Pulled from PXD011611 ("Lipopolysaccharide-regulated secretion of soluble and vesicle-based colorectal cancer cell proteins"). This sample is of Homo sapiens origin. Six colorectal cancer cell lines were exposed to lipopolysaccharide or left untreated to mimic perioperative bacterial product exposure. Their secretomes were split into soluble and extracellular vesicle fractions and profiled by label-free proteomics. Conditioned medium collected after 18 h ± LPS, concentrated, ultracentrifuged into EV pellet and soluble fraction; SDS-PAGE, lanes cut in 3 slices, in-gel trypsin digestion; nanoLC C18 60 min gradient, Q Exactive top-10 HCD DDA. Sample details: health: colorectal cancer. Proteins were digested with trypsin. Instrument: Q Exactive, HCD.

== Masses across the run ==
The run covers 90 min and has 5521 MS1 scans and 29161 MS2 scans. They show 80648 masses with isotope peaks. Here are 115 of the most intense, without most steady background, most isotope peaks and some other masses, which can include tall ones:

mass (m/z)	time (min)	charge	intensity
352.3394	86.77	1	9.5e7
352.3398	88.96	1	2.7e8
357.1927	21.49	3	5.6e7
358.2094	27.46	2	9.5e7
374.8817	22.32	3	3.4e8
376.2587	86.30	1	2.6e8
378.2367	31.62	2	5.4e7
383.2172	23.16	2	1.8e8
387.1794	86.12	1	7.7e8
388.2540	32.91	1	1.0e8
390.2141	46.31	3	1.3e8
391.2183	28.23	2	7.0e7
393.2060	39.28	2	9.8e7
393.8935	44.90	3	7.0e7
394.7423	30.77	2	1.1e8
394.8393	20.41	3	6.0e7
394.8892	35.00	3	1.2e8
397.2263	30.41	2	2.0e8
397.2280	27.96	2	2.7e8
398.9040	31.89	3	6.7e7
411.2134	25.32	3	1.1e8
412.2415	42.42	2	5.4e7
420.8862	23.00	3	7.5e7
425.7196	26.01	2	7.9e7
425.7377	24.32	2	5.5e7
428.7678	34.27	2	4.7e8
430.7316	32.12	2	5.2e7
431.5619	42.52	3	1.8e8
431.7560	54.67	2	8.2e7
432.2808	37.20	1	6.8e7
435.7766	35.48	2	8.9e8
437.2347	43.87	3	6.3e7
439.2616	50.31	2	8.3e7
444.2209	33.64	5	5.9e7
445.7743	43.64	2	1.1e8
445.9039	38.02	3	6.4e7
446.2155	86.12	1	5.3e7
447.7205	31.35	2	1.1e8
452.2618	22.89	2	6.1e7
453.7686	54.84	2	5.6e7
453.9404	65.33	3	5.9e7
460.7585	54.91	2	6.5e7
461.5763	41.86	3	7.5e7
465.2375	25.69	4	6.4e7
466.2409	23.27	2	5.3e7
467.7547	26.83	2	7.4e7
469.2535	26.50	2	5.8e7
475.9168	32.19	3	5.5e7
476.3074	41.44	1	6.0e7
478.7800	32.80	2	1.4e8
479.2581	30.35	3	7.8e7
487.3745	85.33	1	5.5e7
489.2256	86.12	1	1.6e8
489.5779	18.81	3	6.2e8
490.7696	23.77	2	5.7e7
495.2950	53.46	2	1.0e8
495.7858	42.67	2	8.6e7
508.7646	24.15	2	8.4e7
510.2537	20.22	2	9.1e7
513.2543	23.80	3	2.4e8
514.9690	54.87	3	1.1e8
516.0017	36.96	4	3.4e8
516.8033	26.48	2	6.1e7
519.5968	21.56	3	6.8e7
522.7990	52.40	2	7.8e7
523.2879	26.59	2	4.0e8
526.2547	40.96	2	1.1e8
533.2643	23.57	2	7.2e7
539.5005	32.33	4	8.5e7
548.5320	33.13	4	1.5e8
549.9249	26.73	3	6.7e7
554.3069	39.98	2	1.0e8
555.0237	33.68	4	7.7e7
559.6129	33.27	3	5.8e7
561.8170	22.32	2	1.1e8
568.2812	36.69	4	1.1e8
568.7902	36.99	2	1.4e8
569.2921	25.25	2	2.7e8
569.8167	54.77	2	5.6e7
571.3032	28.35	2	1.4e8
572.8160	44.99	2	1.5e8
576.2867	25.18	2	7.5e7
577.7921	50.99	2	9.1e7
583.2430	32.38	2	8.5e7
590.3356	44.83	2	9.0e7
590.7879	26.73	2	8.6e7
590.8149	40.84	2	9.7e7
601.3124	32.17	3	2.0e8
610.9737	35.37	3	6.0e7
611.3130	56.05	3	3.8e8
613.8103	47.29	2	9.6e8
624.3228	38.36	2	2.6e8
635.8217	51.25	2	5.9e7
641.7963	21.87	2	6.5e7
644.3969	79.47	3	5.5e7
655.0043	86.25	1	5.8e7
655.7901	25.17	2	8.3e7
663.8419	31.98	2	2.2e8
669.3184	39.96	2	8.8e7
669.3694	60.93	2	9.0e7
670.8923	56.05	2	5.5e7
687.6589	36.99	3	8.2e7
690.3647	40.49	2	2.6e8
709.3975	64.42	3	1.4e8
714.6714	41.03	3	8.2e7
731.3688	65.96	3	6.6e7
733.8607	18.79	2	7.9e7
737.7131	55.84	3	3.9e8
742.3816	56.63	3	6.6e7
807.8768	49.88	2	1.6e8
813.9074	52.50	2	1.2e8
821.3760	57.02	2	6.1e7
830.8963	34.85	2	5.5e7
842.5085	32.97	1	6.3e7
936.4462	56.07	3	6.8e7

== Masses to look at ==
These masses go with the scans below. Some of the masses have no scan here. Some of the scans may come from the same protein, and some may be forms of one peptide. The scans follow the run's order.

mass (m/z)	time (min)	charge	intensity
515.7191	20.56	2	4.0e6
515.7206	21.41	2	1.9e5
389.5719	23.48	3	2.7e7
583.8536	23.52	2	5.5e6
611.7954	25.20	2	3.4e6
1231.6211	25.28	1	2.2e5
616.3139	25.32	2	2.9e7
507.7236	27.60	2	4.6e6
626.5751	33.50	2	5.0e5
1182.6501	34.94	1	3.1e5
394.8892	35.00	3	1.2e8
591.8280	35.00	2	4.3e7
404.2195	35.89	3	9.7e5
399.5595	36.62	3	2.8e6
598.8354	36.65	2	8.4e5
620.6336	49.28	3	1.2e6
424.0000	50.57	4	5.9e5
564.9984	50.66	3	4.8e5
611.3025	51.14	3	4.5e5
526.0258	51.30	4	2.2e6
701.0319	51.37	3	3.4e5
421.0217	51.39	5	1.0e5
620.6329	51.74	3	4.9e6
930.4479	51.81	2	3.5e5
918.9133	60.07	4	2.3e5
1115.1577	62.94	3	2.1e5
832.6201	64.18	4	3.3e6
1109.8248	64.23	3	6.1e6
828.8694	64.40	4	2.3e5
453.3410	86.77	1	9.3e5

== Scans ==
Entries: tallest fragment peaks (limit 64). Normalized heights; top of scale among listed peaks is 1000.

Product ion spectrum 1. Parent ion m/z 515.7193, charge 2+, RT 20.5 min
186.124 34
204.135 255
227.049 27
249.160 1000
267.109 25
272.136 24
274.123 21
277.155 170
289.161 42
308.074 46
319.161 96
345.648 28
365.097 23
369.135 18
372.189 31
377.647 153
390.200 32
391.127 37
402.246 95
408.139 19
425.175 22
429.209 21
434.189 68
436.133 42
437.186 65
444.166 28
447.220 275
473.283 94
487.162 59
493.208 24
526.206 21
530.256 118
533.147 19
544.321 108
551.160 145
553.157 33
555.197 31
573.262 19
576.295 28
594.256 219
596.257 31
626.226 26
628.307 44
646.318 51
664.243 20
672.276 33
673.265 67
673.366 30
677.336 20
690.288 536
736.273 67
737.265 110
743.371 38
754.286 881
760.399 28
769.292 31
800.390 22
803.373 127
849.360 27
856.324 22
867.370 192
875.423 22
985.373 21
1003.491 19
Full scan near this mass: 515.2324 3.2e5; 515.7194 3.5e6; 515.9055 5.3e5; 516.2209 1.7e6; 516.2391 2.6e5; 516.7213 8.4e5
Ions assigned:
204.135 y2 +GK
319.161 y3 +D
390.200 y4 +A
447.220 y5 +G
594.256 y6 +M(+15.99)
754.286 y7 +C(+57.02)
377.647 y7++
867.370 y8 +L
434.189 y8++
277.155 b2 +YL
437.186 b3 +C(+57.02)
186.124 y2-H2O
372.189 y4-H2O
429.209 y5-H2O
530.256 y6-CH4SO
690.288 y7-CH4SO
736.273 y7-H2O
737.265 y7-NH3
345.648 y7-CH4SO++
369.135 y7-NH3++
803.373 y8-CH4SO
849.360 y8-H2O
249.160 a2
274.123 internal-LC(+57.02)
308.074 internal-C(+57.02)M(+15.99)
365.097 internal-C(+57.02)M(+15.99)G
391.127 internal-M(+15.99)GAD
436.133 internal-C(+57.02)M(+15.99)GA
Match: YLC(+57.02)M(+15.99)GADGK
Estimated probability: 0.99
Protein: Fibroblast growth factor 19 (FGF19, O95750)
Looks chimeric with: QNYHQDSEAAINR (3+), giving y2 289.161, y3 402.246, y4 473.283, y5 544.321, y6 673.366, y7 760.399, y8 875.423

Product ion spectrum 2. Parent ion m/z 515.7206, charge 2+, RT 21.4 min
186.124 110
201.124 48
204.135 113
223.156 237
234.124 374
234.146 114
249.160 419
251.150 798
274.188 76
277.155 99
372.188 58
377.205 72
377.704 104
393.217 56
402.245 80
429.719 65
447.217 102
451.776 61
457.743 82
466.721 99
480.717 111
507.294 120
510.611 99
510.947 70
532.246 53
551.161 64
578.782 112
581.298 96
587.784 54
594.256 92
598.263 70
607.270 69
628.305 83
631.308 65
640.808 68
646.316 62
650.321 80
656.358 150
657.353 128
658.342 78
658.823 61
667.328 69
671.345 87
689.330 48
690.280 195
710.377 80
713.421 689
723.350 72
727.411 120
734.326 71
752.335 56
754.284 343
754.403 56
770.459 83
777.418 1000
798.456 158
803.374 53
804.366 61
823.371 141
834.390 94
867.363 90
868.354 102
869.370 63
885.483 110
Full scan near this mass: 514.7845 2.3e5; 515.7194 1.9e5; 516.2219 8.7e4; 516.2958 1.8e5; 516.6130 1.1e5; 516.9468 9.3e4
Same precursor as scan 1. Recurring here: scan 1's b2, y2, y5, y6, y7 and y8.
Ions assigned:
204.135 y2 +GK
447.217 y5 +GAD
594.256 y6 +M(+15.99)
754.284 y7 +C(+57.02)
867.363 y8 +L
277.155 b2 +YL
186.124 y2-H2O
372.188 y4-H2O
803.374 y8-CH4SO
249.160 a2
Match: YLC(+57.02)M(+15.99)GADGK
Estimated probability: 0.90
Protein: Fibroblast growth factor 19 (FGF19, O95750)

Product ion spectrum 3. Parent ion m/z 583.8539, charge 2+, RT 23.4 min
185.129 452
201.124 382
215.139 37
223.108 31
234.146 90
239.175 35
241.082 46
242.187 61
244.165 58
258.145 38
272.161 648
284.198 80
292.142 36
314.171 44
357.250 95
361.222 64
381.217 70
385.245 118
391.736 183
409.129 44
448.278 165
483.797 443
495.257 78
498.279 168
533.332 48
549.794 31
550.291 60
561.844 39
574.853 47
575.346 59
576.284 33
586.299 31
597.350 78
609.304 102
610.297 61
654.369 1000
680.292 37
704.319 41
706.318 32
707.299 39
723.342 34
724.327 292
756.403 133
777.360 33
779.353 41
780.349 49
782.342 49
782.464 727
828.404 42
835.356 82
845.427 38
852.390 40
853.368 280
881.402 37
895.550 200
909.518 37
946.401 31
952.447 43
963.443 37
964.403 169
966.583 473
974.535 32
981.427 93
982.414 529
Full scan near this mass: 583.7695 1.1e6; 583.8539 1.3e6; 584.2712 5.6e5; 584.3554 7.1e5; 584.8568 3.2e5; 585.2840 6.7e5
Ions assigned:
361.222 y3 +SVR
498.279 y4 +H
597.350 y5 +V
654.369 y6 +G
782.464 y7 +K
391.736 y7++
895.550 y8 +I
448.278 y8++
966.583 y9 +A
483.797 y9++
533.332 y10++ +V
201.124 b2 +TV
272.161 b3 +A
385.245 b4 +I
244.165 a3
357.250 a4
574.853 precursor-H2O++
575.346 precursor-NH3++
185.129 internal-AI
242.187 internal-IK
284.198 internal-VAI
Match: TVAIKGVHSVR
Estimated probability: 0.99
Protein: Fibroblast growth factor 19 (FGF19, O95750)

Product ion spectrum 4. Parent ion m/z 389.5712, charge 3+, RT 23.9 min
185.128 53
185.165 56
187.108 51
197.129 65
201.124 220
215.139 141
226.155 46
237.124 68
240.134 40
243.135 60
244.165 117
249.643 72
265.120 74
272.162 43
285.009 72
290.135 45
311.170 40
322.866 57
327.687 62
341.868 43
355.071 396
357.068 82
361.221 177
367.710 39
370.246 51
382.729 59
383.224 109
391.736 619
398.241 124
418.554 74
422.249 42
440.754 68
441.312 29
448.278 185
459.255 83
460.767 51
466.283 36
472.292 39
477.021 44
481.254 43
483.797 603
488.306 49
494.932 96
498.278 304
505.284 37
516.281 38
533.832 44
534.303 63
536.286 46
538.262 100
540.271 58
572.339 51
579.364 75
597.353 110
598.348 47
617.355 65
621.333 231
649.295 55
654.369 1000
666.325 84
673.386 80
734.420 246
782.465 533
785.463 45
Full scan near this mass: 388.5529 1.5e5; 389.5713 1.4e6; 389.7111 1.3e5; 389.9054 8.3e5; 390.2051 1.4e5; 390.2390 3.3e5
The same neutral mass as scan 3, at another charge and at about the same time. Recurring here: that scan's y3, y4, y5, y6, y7, y7++, y8++ and y9++.
Ions assigned:
361.221 y3 +SVR
498.278 y4 +H
249.643 y4++
597.353 y5 +V
654.369 y6 +G
327.687 y6++
782.465 y7 +K
391.736 y7++
448.278 y8++ +I
483.797 y9++ +A
322.866 y9+++
201.124 b2 +TV
272.162 b3 +A
481.254 y4-NH3
382.729 y7-H2O++
383.224 y7-NH3++
244.165 a3
185.128 internal-AI
187.108 internal-SV
370.246 internal-AIKG
422.249 internal-KGVH
Match: TVAIKGVHSVR
Estimated probability: 0.99
Protein: Fibroblast growth factor 19 (FGF19, O95750)

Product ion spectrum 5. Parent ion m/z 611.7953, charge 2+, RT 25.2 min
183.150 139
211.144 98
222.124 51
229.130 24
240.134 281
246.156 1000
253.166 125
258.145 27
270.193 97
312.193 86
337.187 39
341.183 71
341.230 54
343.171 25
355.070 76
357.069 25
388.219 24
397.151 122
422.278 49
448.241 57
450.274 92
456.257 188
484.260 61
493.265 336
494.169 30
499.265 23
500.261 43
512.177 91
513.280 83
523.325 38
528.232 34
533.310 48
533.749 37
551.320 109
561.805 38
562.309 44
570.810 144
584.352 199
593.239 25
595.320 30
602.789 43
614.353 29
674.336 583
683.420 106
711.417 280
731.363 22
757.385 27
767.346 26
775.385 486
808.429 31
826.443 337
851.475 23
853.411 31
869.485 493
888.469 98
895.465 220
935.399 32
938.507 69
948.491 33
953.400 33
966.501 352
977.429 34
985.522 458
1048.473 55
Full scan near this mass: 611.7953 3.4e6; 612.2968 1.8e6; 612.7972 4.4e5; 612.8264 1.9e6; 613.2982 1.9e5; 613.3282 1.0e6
Ions assigned:
246.156 y2 +AR
397.151 y3 +C(+47.98)
512.177 y4 +D
953.400 y9
270.193 b2 +IR
341.230 b3 +A
456.257 b4 +D
513.280 b5 +G
711.417 b7 +VV
826.443 b8 +D
977.429 b9 +C(+47.98)
1048.473 b10 +A
229.130 y2-NH3
494.169 y4-H2O
593.239 y5-H2O
935.399 y9-H2O
253.166 b2-NH3
595.320 b6-NH3
808.429 b8-H2O
683.420 a7
602.789 precursor-H2O++
343.171 internal-RAD
Match: IRADGVVDC(+47.98)AR
Estimated probability: 0.90
Protein: Fibroblast growth factor 19 (FGF19, O95750)

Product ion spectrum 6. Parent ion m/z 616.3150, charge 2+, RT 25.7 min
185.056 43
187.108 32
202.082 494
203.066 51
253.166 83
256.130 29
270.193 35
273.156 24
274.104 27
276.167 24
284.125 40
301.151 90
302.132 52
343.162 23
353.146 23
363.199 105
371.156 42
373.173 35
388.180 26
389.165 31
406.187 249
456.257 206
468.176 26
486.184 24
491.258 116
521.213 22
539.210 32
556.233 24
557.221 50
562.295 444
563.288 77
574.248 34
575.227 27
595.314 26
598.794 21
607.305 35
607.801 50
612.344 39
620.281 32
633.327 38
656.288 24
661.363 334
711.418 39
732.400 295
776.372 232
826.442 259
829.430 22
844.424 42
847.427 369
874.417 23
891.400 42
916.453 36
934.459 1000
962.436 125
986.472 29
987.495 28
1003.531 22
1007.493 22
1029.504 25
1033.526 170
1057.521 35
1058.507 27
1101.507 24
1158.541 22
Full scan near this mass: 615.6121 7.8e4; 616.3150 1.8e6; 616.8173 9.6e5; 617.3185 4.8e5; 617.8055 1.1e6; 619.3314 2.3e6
Compared with scan 5, this peptide measures about 9.04 Da heavier. Recurring here: that scan's b2, b4, b7 and b8. Shifted by that mass: that scan's b9 to 986.472, y3 to 406.187, y4 to 521.213, y9 to 962.436.
Ions assigned:
406.187 y3 +C(+57.02)AR
521.213 y4 +D
620.281 y5 +V
776.372 y7 +GV
891.400 y8 +D
962.436 y9 +A
270.193 b2 +IR
456.257 b4 +AD
612.344 b6 +GV
711.418 b7 +V
826.442 b8 +D
986.472 b9 +C(+57.02)
389.165 y3-NH3
302.132 y5-NH3++
1101.507 y10-NH3
253.166 b2-NH3
607.305 precursor-H2O++
607.801 precursor-NH3++
343.162 internal-ADGV
Match: IRADGVVDC(+57.02)AR
Estimated probability: 0.99
Protein: Fibroblast growth factor 19 (FGF19, O95750)

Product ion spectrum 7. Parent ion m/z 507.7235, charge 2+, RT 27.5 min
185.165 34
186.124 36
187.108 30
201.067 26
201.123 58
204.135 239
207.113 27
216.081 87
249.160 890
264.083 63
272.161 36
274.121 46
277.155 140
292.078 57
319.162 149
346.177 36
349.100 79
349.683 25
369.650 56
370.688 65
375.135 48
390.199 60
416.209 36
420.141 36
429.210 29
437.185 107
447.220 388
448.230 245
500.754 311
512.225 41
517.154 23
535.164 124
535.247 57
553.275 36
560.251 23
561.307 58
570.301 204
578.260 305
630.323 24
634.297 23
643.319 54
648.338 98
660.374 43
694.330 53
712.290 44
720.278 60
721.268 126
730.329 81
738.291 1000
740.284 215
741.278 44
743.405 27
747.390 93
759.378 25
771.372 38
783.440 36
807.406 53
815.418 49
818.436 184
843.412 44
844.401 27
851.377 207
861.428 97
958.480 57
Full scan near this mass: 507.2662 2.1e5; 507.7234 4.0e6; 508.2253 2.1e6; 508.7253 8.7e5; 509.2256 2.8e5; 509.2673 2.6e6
Against scan 1, this peptide measures about 15.99 Da lighter. Shared peaks include scan 1's b2, b3, y2, y3, y4 and y5. Shifted by that mass, divided by the ion's charge: scan 1's y6 to 578.260, y7 to 738.291, y7++ to 369.650, y8 to 851.377.
Ions assigned:
204.135 y2 +GK
319.162 y3 +D
390.199 y4 +A
447.220 y5 +G
578.260 y6 +M
738.291 y7 +C(+57.02)
369.650 y7++
851.377 y8 +L
277.155 b2 +YL
437.185 b3 +C(+57.02)
186.124 y2-H2O
187.108 y2-NH3
429.210 y5-H2O
560.251 y6-H2O
720.278 y7-H2O
721.268 y7-NH3
249.160 a2
264.083 internal-C(+57.02)M-CO
274.121 internal-LC(+57.02)
292.078 internal-C(+57.02)M
349.100 internal-C(+57.02)MG
375.135 internal-MGAD
Match: YLC(+57.02)MGADGK
Estimated probability: 0.99
Protein: Fibroblast growth factor 19 (FGF19, O95750)

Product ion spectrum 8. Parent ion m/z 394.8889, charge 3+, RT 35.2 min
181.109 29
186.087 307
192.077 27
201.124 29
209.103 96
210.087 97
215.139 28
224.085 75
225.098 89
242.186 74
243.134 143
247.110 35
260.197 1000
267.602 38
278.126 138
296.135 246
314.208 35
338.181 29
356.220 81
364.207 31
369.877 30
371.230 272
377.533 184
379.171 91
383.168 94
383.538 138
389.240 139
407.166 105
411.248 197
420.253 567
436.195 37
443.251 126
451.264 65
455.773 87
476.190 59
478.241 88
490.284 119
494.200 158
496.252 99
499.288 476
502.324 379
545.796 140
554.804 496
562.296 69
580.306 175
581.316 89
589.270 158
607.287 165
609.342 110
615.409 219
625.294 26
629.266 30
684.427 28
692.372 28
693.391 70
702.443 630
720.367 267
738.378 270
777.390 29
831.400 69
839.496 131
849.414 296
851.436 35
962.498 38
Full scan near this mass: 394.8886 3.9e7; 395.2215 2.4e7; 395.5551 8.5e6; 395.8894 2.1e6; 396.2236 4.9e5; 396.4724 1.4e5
Ions assigned:
260.197 y2 +IK
389.240 y3 +E
502.324 y4 +L
615.409 y5 +L
702.443 y6 +S
839.496 y7 +H
420.253 y7++
455.773 y8++ +A
499.288 y9++ +S
186.087 b2 +GQ
242.186 y2-H2O
371.230 y3-H2O
684.427 y6-H2O
411.248 y7-H2O++
490.284 y9-H2O++
554.804 y10-NH3++
777.390 b8-NH3
181.109 internal-AH-CO
201.124 internal-SL
209.103 internal-AH
215.139 internal-LE-CO
225.098 internal-HS
243.134 internal-LE
278.126 internal-SAH-H2O
296.135 internal-SAH
314.208 internal-SLL
338.181 internal-HSL
356.220 internal-LLE
383.168 internal-SAHS
443.251 internal-SLLE
451.264 internal-HSLL
Match: GQSAHSLLEIK
Estimated probability: 0.99
Protein: Fibroblast growth factor 19 (FGF19, O95750)

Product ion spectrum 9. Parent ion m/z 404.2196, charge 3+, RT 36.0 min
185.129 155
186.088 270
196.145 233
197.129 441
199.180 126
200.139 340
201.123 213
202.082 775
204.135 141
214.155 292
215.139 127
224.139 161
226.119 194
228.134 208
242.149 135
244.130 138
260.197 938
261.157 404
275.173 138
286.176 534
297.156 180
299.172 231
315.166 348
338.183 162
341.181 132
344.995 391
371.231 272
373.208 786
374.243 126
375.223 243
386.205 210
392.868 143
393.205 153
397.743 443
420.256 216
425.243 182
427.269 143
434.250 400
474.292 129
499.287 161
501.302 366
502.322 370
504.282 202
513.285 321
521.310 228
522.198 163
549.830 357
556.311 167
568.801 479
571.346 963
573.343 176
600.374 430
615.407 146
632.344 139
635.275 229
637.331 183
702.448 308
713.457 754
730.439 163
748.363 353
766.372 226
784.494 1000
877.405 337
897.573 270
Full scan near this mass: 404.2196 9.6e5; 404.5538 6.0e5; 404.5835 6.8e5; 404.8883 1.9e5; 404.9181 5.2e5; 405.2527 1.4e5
Compared with scan 8, this peptide measures about 27.99 Da heavier. Recurring here: that scan's b2, y2, y4 and y5. Shifted by that mass, divided by the ion's charge: scan 8's y6 to 730.439, y7++ to 434.250, y9++ to 513.285.
Ions assigned:
260.197 y2 +IK
502.322 y4 +LE
615.407 y5 +L
730.439 y6 +S(+27.99)
434.250 y7++ +H
513.285 y9++ +SA
186.088 b2 +GQ
371.231 y3-H2O
425.243 y7-H2O++
504.282 y9-H2O++
568.801 y10-NH3++
Match: GQSAHS(+27.99)LLEIK
Estimated probability: 0.75
Competing matches: GQS(+27.99)AHSLLEIK - 0.10; other - 0.15
The peaks do not settle the modification site.
Protein: Fibroblast growth factor 19 (FGF19, O95750)

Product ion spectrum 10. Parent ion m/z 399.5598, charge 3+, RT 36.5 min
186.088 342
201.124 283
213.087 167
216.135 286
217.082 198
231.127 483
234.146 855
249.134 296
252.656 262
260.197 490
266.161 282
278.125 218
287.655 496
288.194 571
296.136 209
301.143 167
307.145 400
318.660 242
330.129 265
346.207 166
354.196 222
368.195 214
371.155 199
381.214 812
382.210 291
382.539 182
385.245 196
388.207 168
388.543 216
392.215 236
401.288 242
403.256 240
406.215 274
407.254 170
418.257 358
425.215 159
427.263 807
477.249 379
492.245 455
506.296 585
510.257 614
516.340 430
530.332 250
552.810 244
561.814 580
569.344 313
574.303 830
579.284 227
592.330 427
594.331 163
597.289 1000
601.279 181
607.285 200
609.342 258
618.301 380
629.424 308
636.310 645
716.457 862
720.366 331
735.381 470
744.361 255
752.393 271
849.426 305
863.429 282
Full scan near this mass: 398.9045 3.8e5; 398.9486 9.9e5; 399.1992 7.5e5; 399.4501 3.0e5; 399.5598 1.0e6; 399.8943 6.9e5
Against scan 8, this peptide measures about 14.01 Da heavier. Shared peaks include that scan's b2 and y2. Shifted by that mass, divided by the ion's charge: scan 8's y3 to 403.256, y4 to 516.340, y5 to 629.424, y6 to 716.457, y7++ to 427.263.
Ions assigned:
260.197 y2 +IK
403.256 y3 +E(+14.02)
516.340 y4 +L
629.424 y5 +L
716.457 y6 +S
427.263 y7++ +H
506.296 y9++ +SA
186.088 b2 +GQ
385.245 y3-H2O
418.257 y7-H2O++
561.814 y10-NH3++
278.125 internal-SAH-H2O
296.136 internal-SAH
Match: GQSAHSLLE(+14.02)IK
Estimated probability: 0.90
Protein: Fibroblast growth factor 19 (FGF19, O95750)

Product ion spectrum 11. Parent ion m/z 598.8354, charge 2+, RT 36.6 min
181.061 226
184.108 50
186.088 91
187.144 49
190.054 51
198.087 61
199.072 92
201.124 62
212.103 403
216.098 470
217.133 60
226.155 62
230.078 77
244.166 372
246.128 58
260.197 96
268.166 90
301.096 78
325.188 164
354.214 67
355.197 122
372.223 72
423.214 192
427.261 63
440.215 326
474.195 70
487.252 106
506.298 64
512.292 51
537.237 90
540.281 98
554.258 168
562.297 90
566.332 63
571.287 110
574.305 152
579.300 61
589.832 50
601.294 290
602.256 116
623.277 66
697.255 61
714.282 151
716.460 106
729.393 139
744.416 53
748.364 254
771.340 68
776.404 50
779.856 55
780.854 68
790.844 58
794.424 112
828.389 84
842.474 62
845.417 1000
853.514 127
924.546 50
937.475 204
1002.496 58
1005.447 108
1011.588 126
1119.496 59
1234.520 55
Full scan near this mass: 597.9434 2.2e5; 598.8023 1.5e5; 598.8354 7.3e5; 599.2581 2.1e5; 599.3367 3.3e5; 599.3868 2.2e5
Ions assigned:
260.197 y2 +IK
716.460 y6
853.514 y7 +H
427.261 y7++
924.546 y8 +A
1011.588 y9 +S
506.298 y9++
186.088 b2 +GQ
794.424 b8
937.475 b9 +E(+14.02)
776.404 b8-H2O
589.832 precursor-H2O++
Match: GQSAHSLLE(+14.02)IK
Estimated probability: 0.40
Competing matches: other - 0.60
Protein: Fibroblast growth factor 19 (FGF19, O95750), if the peptide is right

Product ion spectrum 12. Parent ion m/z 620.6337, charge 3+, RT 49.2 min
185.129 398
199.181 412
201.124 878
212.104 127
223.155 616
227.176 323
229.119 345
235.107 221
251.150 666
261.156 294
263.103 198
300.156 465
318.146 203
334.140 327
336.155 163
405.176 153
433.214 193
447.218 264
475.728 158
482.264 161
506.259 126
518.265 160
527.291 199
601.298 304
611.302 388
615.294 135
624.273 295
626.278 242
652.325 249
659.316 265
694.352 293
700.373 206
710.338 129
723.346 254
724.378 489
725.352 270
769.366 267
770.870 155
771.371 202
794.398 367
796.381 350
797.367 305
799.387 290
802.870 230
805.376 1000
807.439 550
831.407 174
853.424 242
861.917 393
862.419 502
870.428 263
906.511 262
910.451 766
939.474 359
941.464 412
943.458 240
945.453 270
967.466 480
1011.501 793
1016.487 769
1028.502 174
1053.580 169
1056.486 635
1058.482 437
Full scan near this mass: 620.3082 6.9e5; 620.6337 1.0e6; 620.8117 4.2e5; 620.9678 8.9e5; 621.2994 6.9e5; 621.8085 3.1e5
Ions assigned:
710.338 y5
797.367 y6 +S
910.451 y7 +L
967.466 y8 +G
601.298 y10++ +PH
805.376 y14++
861.917 y15++ +L
251.150 b2 +HL
659.316 b6
447.218 b8++ +PH
475.728 b9++ +G
223.155 a2
862.419 y15++ M+1
Match: HLYTSGPHGLSS(+27.99)C(+57.02)FLR
Estimated probability: 0.35
Competing matches: other - 0.65
Protein: Fibroblast growth factor 19 (FGF19, O95750), if the peptide is right

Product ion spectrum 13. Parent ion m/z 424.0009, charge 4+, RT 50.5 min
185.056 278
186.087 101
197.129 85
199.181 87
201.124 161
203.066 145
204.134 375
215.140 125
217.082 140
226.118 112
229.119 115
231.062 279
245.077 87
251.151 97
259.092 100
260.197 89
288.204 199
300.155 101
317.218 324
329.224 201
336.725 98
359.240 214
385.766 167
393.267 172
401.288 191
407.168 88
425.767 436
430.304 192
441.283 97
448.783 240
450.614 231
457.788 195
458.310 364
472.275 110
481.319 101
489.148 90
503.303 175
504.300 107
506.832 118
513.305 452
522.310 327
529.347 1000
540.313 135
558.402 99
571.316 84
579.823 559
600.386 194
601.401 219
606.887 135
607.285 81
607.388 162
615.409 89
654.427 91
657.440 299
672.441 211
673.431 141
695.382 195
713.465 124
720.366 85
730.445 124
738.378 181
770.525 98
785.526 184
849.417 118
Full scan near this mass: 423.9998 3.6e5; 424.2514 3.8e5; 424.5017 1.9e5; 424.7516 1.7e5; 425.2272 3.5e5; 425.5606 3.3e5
Ions assigned:
288.204 y2 +LR
359.240 y3 +A
458.310 y4 +V
529.347 y5 +A
657.440 y6 +K
329.224 y6++
770.525 y7 +I
385.766 y7++
506.832 y9++ +LE
606.887 y11++ +SL
450.614 y12+++ +H
503.303 y14+++ +SA
186.087 b2 +GQ
441.283 y4-NH3
607.388 y11++ M+1
Match: GQSAHSLLEIKAVALR
Estimated probability: 0.99
Protein: Fibroblast growth factor 19 (FGF19, O95750)

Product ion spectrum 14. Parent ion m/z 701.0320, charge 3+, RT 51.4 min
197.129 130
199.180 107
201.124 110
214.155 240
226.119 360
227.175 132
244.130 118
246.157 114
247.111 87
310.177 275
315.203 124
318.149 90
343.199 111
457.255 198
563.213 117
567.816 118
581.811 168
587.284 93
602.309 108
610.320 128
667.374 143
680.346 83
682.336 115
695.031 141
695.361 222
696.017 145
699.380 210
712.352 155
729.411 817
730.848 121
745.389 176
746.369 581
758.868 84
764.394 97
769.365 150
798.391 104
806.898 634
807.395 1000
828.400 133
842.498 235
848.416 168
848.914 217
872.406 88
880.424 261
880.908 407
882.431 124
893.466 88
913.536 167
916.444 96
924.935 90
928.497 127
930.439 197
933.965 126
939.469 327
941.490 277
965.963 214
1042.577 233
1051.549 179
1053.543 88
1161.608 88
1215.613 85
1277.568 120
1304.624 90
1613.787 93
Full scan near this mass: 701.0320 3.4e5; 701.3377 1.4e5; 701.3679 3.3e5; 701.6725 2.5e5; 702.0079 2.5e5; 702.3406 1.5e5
Ions assigned:
682.336 y5
769.365 y6 +S
939.469 y8 +GL
587.284 y10++ +PH
916.444 y16++
928.497 b8
581.811 b10++ +PH
610.320 b11++ +G
745.389 b14-NH3++
695.031 precursor-H2O+++
695.361 precursor-NH3+++
Match: LRHLYTSGPHGLSSC(+57.02)FLR
Estimated probability: 0.90
Protein: Fibroblast growth factor 19 (FGF19, O95750)

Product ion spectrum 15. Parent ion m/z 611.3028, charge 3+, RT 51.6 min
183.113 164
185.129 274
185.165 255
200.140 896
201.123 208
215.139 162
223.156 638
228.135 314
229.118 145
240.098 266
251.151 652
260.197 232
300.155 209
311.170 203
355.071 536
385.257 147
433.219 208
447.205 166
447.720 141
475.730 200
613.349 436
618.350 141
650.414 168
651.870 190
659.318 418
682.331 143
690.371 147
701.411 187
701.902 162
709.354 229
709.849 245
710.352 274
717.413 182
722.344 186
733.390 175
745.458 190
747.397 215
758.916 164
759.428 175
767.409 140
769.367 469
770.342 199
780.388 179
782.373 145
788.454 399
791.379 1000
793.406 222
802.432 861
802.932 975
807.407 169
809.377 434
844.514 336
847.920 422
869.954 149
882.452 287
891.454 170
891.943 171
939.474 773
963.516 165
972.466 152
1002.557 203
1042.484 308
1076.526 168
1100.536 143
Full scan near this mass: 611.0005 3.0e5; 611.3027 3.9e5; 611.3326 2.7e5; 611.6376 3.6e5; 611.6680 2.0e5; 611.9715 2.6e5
Against scan 14, the neutral mass is about 269.19 Da lighter. Recurring here: that scan's y5, y6 and y8. Shifted by that mass, divided by the ion's charge: scan 14's b8 to 659.318 (b6 here), b11++ to 475.730 (b9++ here).
Ions assigned:
682.331 y5
769.367 y6 +S
882.452 y7 +L
939.474 y8 +G
1076.526 y9 +H
709.849 y13++
791.379 y14++ +Y
847.920 y15++ +L
251.151 b2 +HL
659.318 b6
475.730 b9++ +PHG
433.219 y7-NH3++
782.373 y14-H2O++
223.156 a2
710.352 y13++ M+1
Match: HLYTSGPHGLSSC(+57.02)FLR
Estimated probability: 0.99
Protein: Fibroblast growth factor 19 (FGF19, O95750)

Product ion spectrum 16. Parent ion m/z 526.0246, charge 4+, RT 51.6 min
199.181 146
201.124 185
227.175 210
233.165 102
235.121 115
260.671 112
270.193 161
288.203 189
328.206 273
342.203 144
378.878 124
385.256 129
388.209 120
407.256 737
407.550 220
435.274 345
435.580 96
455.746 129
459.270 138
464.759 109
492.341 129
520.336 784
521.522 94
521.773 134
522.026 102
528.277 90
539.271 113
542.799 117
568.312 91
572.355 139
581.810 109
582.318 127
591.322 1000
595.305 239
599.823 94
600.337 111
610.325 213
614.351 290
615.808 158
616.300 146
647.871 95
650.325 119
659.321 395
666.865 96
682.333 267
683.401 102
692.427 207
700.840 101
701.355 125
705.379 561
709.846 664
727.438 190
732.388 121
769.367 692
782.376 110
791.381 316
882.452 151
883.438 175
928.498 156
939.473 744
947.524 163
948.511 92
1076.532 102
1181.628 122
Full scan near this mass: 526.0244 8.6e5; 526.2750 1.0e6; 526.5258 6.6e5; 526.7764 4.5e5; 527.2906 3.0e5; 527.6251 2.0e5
The same neutral mass as scan 14, in a different charge state and at about the same time. Shared peaks include scan 14's b8, b10++, b11++, y5, y6 and y8.
Ions assigned:
288.203 y2 +LR
435.274 y3 +F
595.305 y4 +C(+57.02)
682.333 y5 +S
769.367 y6 +S
882.452 y7 +L
939.473 y8 +G
1076.532 y9 +H
615.808 y11++ +GP
659.321 y12++ +S
709.846 y13++ +T
791.381 y14++ +Y
270.193 b2 +LR
407.256 b3 +H
520.336 b4 +L
260.671 b4++
683.401 b5 +Y
342.203 b5++
928.498 b8 +TSG
464.759 b8++
581.810 b10++ +PH
388.209 b10+++
610.325 b11++ +G
666.865 b12++ +L
650.325 y12-H2O++
700.840 y13-H2O++
782.376 y14-H2O++
455.746 b8-H2O++
492.341 a4
521.522 precursor-H2O++++
521.773 precursor-NH3++++
201.124 internal-LS
235.121 internal-PH
522.026 precursor-NH3++++ M+1
Match: LRHLYTSGPHGLSSC(+57.02)FLR
Estimated probability: 0.99
Protein: Fibroblast growth factor 19 (FGF19, O95750)

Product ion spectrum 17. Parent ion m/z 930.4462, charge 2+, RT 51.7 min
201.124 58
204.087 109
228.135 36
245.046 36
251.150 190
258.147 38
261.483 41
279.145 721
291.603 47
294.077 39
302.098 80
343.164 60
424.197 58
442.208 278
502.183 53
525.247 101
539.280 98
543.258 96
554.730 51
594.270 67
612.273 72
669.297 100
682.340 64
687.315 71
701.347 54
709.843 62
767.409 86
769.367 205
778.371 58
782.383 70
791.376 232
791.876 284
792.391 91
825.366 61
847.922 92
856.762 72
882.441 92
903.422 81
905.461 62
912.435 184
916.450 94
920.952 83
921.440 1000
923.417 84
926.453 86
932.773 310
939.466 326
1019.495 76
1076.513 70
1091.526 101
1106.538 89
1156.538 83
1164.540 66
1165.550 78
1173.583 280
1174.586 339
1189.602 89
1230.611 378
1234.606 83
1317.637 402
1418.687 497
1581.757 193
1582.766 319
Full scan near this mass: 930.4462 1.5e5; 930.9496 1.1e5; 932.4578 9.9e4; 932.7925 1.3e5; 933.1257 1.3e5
Relative to scan 15, the neutral mass is about 27.99 Da heavier. Shared peaks include that scan's y5, y6, y7, y8, y9, y13++, y14++ and y15++. Moved by the same mass: scan 15's b2 to 279.145, b6 to 687.315.
Ions assigned:
682.340 y5
769.367 y6 +S
882.441 y7 +L
939.466 y8 +G
1076.513 y9 +H
1173.583 y10 +P
1230.611 y11 +G
1317.637 y12 +S
1418.687 y13 +T
709.843 y13++
1581.757 y14 +Y
791.376 y14++
847.922 y15++ +L
279.145 b2 +(+27.99)-HL
442.208 b3 +Y
543.258 b4 +T
687.315 b6 +SG
921.440 b8 +PH
1091.526 b10 +GL
1156.538 y10-NH3
701.347 y13-NH3++
782.383 y14-H2O++
424.197 b3-H2O
525.247 b4-H2O
612.273 b5-H2O
669.297 b6-H2O
903.422 b8-H2O
251.150 a2
201.124 internal-LS
258.147 internal-GLS
343.164 internal-TSGP
791.876 y14++ M+1
1174.586 y10 M+1
1582.766 y14 M+1
Match: (+27.99)-HLYTSGPHGLSSC(+57.02)FLR
Estimated probability: 0.85
Competing matches: other - 0.15
Protein: Fibroblast growth factor 19 (FGF19, O95750)

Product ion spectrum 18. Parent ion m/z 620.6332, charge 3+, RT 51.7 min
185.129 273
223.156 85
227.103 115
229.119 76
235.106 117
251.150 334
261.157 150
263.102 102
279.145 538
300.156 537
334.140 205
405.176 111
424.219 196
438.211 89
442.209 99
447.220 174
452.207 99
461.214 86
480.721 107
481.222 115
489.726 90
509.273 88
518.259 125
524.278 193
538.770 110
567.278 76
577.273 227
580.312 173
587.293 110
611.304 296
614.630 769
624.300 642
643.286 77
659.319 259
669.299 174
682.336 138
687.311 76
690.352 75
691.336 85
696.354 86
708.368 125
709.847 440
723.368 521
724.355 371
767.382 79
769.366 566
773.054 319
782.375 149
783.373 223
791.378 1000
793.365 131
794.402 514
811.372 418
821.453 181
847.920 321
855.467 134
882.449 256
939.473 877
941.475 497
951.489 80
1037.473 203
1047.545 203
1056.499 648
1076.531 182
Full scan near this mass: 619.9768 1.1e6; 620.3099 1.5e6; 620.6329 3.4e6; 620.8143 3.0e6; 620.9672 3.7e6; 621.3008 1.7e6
Same neutral mass as scan 17, at another charge and at about the same time. Shared peaks include scan 17's y5, y6, y7, y8, y9, y13++, y14++ and y15++.
Ions assigned:
682.336 y5
769.366 y6 +S
882.449 y7 +L
939.473 y8 +G
1076.531 y9 +H
538.770 y9++
587.293 y10++ +P
659.319 y12++ +SG
709.847 y13++ +T
791.378 y14++ +Y
847.920 y15++ +L
279.145 b2 +(+27.99)-HL
442.209 b3 +Y
687.311 b6 +TSG
461.214 b8++ +PH
489.726 b9++ +G
782.375 y14-H2O++
669.299 b6-H2O
452.207 b8-H2O++
480.721 b9-H2O++
624.300 b12-H2O++
251.150 a2
614.630 precursor-H2O+++
261.157 internal-FL
481.222 b9-H2O++ M+1
Match: (+27.99)-HLYTSGPHGLSSC(+57.02)FLR
Estimated probability: 0.70
Competing matches: other - 0.30
Protein: Fibroblast growth factor 19 (FGF19, O95750), if the peptide is right

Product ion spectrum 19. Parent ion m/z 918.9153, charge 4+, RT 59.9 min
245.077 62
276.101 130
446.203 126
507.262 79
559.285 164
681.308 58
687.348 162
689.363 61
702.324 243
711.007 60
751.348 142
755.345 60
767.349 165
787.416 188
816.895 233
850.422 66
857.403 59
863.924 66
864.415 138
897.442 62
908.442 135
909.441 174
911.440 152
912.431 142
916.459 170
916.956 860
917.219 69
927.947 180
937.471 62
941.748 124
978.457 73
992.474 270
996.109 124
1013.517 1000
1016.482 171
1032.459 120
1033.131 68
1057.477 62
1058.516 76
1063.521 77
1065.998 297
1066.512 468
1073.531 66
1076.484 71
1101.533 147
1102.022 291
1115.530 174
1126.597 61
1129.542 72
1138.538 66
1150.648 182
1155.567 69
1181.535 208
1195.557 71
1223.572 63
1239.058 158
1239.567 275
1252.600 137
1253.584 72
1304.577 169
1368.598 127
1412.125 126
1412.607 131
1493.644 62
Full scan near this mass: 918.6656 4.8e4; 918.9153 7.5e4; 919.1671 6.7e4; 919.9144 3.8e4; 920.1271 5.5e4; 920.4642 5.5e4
Ions assigned:
1058.516 y8
1115.530 y9 +G
927.947 y15++
992.474 y16++ +E
1065.998 y17++ +F
711.007 y17+++
1101.533 y18++ +A
1181.535 y19++ +C(+57.02)
1239.058 y20++ +D
276.101 b2 +M(+15.99)Q
446.203 b4 +GL
559.285 b5 +L
687.348 b6 +Q
850.422 b7 +Y
1057.477 y17-NH3++
1239.567 y20++ M+1
Match: M(+15.99)QGLLQYSEEDC(+57.02)AFEEEIRPDGYNVYRSEK picked at isotope +1
Estimated probability: 0.90
Protein: Fibroblast growth factor 19 (FGF19, O95750)

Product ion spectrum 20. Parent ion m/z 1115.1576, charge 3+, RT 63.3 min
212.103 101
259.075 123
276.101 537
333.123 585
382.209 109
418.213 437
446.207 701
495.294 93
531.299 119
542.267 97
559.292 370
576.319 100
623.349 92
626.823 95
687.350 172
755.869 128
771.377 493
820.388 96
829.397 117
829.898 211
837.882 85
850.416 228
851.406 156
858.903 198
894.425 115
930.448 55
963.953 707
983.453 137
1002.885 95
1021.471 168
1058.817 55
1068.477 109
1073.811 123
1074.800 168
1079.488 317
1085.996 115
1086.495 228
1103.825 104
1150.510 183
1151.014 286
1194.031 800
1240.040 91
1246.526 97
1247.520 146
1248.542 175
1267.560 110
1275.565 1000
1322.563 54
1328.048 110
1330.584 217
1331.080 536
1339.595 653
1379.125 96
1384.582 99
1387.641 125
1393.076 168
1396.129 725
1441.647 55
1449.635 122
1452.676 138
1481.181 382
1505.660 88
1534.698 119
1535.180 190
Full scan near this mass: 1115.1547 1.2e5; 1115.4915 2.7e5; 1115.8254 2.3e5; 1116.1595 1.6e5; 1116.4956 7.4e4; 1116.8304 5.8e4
Ions assigned: none
Match: not identified

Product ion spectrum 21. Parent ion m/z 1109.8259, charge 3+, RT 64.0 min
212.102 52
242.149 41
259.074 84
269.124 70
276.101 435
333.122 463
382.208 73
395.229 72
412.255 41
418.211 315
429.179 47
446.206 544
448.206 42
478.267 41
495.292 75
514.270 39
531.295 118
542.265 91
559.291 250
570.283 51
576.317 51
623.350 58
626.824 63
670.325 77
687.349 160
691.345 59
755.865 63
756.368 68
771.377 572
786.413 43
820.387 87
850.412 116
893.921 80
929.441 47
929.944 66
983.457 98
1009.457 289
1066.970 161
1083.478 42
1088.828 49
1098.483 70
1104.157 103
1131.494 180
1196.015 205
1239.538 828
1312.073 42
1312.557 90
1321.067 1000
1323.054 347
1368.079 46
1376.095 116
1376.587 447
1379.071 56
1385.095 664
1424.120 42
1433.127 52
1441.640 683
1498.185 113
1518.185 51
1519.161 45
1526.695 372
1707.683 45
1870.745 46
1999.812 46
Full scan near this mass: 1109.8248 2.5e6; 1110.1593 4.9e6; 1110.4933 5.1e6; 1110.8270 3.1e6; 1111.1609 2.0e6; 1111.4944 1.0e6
Ions assigned:
771.377 y6
983.457 y8 +PD
570.283 y9++ +R
626.824 y10++ +I
691.345 y11++ +E
755.865 y12++ +E
820.387 y13++ +E
893.921 y14++ +F
929.441 y15++ +A
1009.457 y16++ +C(+57.02)
1066.970 y17++ +D
1131.494 y18++ +E
1196.015 y19++ +E
1239.538 y20++ +S
1321.067 y21++ +Y
1385.095 y22++ +Q
1441.640 y23++ +L
1498.185 y24++ +L
1526.695 y25++ +G
276.101 b2 +M(+15.99)Q
333.122 b3 +G
446.206 b4 +L
559.291 b5 +L
687.349 b6 +Q
850.412 b7 +Y
1312.557 y21-NH3++
1376.095 y22-H2O++
1376.587 y22-NH3++
1433.127 y23-NH3++
212.102 b2-CH4SO
259.074 b2-NH3
269.124 b3-CH4SO
382.208 b4-CH4SO
429.179 b4-NH3
495.292 b5-CH4SO
542.265 b5-NH3
623.350 b6-CH4SO
670.325 b6-NH3
786.413 b7-CH4SO
418.211 a4
531.295 a5
1104.157 precursor-NH3+++
242.149 internal-LQ
412.255 internal-QGLL
756.368 y12++ M+1
929.944 y15++ M+1
Match: M(+15.99)QGLLQYSEEDC(+57.02)AFEEEIRPDGYNVYR
Estimated probability: 0.99
Protein: Fibroblast growth factor 19 (FGF19, O95750)

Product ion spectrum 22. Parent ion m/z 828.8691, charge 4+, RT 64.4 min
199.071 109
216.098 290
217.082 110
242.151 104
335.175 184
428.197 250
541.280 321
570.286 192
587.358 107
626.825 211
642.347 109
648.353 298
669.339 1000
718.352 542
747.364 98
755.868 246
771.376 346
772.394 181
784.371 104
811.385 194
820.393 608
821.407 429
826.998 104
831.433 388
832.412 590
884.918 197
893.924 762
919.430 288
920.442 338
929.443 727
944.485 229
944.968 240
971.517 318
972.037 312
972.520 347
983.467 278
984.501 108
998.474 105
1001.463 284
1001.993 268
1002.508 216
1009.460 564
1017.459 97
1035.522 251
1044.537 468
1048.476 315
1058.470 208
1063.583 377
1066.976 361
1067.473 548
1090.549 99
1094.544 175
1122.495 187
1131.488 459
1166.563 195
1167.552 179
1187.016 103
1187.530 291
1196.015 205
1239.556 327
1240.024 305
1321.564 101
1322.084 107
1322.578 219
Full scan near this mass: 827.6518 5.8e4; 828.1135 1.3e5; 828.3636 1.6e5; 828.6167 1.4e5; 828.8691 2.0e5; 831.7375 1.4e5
Ions assigned:
771.376 y6
983.467 y8 +PD
570.286 y9++ +R
626.825 y10++ +I
755.868 y12++ +EE
820.393 y13++ +E
893.924 y14++ +F
929.443 y15++ +A
1009.460 y16++ +C(+57.02)
1066.976 y17++ +D
1131.488 y18++ +E
1196.015 y19++ +E
747.364 y12-NH3++
811.385 y13-H2O++
884.918 y14-H2O++
920.442 y15-H2O++
1058.470 y17-NH3++
1122.495 y18-H2O++
1187.016 y19-H2O++
1067.473 y17++ M+1
Match: MQGLLQYSEEDC(+57.02)AFEEEIRPDGYNVYR picked at isotope +1
Estimated probability: 0.55
Competing matches: MQ(+0.98)GLLQYSEEDC(+57.02)AFEEEIRPDGYNVYR - 0.20; MQGLLQ(+0.98)YSEEDC(+57.02)AFEEEIRPDGYNVYR - 0.15
The extra dalton could be deamidation or an isotope peak.
Protein: Fibroblast growth factor 19 (FGF19, O95750)

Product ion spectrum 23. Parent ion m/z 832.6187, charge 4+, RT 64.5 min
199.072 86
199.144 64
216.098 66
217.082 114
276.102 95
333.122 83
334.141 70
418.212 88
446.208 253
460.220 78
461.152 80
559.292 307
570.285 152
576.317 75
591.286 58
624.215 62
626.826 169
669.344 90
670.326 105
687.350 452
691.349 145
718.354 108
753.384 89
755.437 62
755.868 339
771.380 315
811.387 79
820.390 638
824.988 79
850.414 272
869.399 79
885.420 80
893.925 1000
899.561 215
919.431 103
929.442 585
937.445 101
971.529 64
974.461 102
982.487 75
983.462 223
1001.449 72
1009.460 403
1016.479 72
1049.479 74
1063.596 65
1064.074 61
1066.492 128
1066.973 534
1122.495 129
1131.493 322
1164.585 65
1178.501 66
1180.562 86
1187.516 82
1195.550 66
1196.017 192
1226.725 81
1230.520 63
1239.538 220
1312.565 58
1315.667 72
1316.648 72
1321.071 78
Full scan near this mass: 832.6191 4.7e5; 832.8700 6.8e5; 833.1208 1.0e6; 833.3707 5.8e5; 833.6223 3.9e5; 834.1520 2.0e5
The same neutral mass as scan 21, at another charge and at about the same time. Recurring here: that scan's y14++, y15++, y16++, y17++, y18++, y19++, y20++ and y21++.
Ions assigned:
771.380 y6
983.462 y8 +PD
570.285 y9++ +R
626.826 y10++ +I
691.349 y11++ +E
755.868 y12++ +E
820.390 y13++ +E
893.925 y14++ +F
929.442 y15++ +A
1009.460 y16++ +C(+57.02)
1066.973 y17++ +D
1131.493 y18++ +E
1196.017 y19++ +E
1239.538 y20++ +S
1321.071 y21++ +Y
276.102 b2 +M(+15.99)Q
333.122 b3 +G
446.208 b4 +L
559.292 b5 +L
687.350 b6 +Q
850.414 b7 +Y
937.445 b8 +S
1066.492 b9 +E
811.387 y13-H2O++
885.420 y14-NH3++
1122.495 y18-H2O++
1230.520 y20-H2O++
669.344 b6-H2O
670.326 b6-NH3
919.431 b8-H2O
1178.501 b10-NH3
418.212 a4
199.072 internal-SE-H2O
217.082 internal-SE
461.152 internal-SEED
Match: M(+15.99)QGLLQYSEEDC(+57.02)AFEEEIRPDGYNVYR
Estimated probability: 0.99
Protein: Fibroblast growth factor 19 (FGF19, O95750)

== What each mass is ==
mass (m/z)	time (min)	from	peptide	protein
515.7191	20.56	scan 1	YLC(+57.02)M(+15.99)GADGK	FGF19
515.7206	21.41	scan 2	YLC(+57.02)M(+15.99)GADGK	FGF19
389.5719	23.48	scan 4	TVAIKGVHSVR	FGF19
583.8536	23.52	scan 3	TVAIKGVHSVR	FGF19
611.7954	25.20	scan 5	IRADGVVDC(+47.98)AR	FGF19
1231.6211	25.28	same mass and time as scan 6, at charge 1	IRADGVVDC(+57.02)AR	FGF19
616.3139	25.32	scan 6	IRADGVVDC(+57.02)AR	FGF19
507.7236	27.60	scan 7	YLC(+57.02)MGADGK	FGF19
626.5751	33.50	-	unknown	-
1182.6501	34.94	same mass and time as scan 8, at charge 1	GQSAHSLLEIK	FGF19
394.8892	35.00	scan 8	GQSAHSLLEIK	FGF19
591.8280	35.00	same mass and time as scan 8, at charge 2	GQSAHSLLEIK	FGF19
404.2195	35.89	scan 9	GQSAHS(+27.99)LLEIK (site uncertain)	FGF19
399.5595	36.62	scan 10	GQSAHSLLE(+14.02)IK	FGF19
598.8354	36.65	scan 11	GQSAHSLLE(+14.02)IK (only a guess)	FGF19, if the peptide is right
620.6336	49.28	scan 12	HLYTSGPHGLSS(+27.99)C(+57.02)FLR (only a guess)	FGF19, if the peptide is right
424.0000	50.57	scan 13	GQSAHSLLEIKAVALR	FGF19
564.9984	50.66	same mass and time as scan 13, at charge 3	GQSAHSLLEIKAVALR	FGF19
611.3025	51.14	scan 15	HLYTSGPHGLSSC(+57.02)FLR	FGF19
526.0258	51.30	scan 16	LRHLYTSGPHGLSSC(+57.02)FLR	FGF19
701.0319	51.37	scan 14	LRHLYTSGPHGLSSC(+57.02)FLR	FGF19
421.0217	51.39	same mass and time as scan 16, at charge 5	LRHLYTSGPHGLSSC(+57.02)FLR	FGF19
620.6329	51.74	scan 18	(+27.99)-HLYTSGPHGLSSC(+57.02)FLR (uncertain)	FGF19, if the peptide is right
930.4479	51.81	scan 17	(+27.99)-HLYTSGPHGLSSC(+57.02)FLR	FGF19
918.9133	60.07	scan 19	M(+15.99)QGLLQYSEEDC(+57.02)AFEEEIRPDGYNVYRSEK picked at isotope +1	FGF19
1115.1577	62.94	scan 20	unknown	-
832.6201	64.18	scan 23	M(+15.99)QGLLQYSEEDC(+57.02)AFEEEIRPDGYNVYR	FGF19
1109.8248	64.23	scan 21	M(+15.99)QGLLQYSEEDC(+57.02)AFEEEIRPDGYNVYR	FGF19
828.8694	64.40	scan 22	MQGLLQYSEEDC(+57.02)AFEEEIRPDGYNVYR picked at isotope +1 (uncertain)	FGF19
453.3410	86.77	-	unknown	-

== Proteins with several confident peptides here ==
- Scans 1, 2, 3, 4, 5, 6, 7, 8, 9, 10, 13, 14, 15, 16, 17, 19, 21, 22 and 23: 9 peptides of Fibroblast growth factor 19 (FGF19, O95750). These scans cover residues 44-138 of its 216 residues. Scans 11, 12 and 18 may belong here too.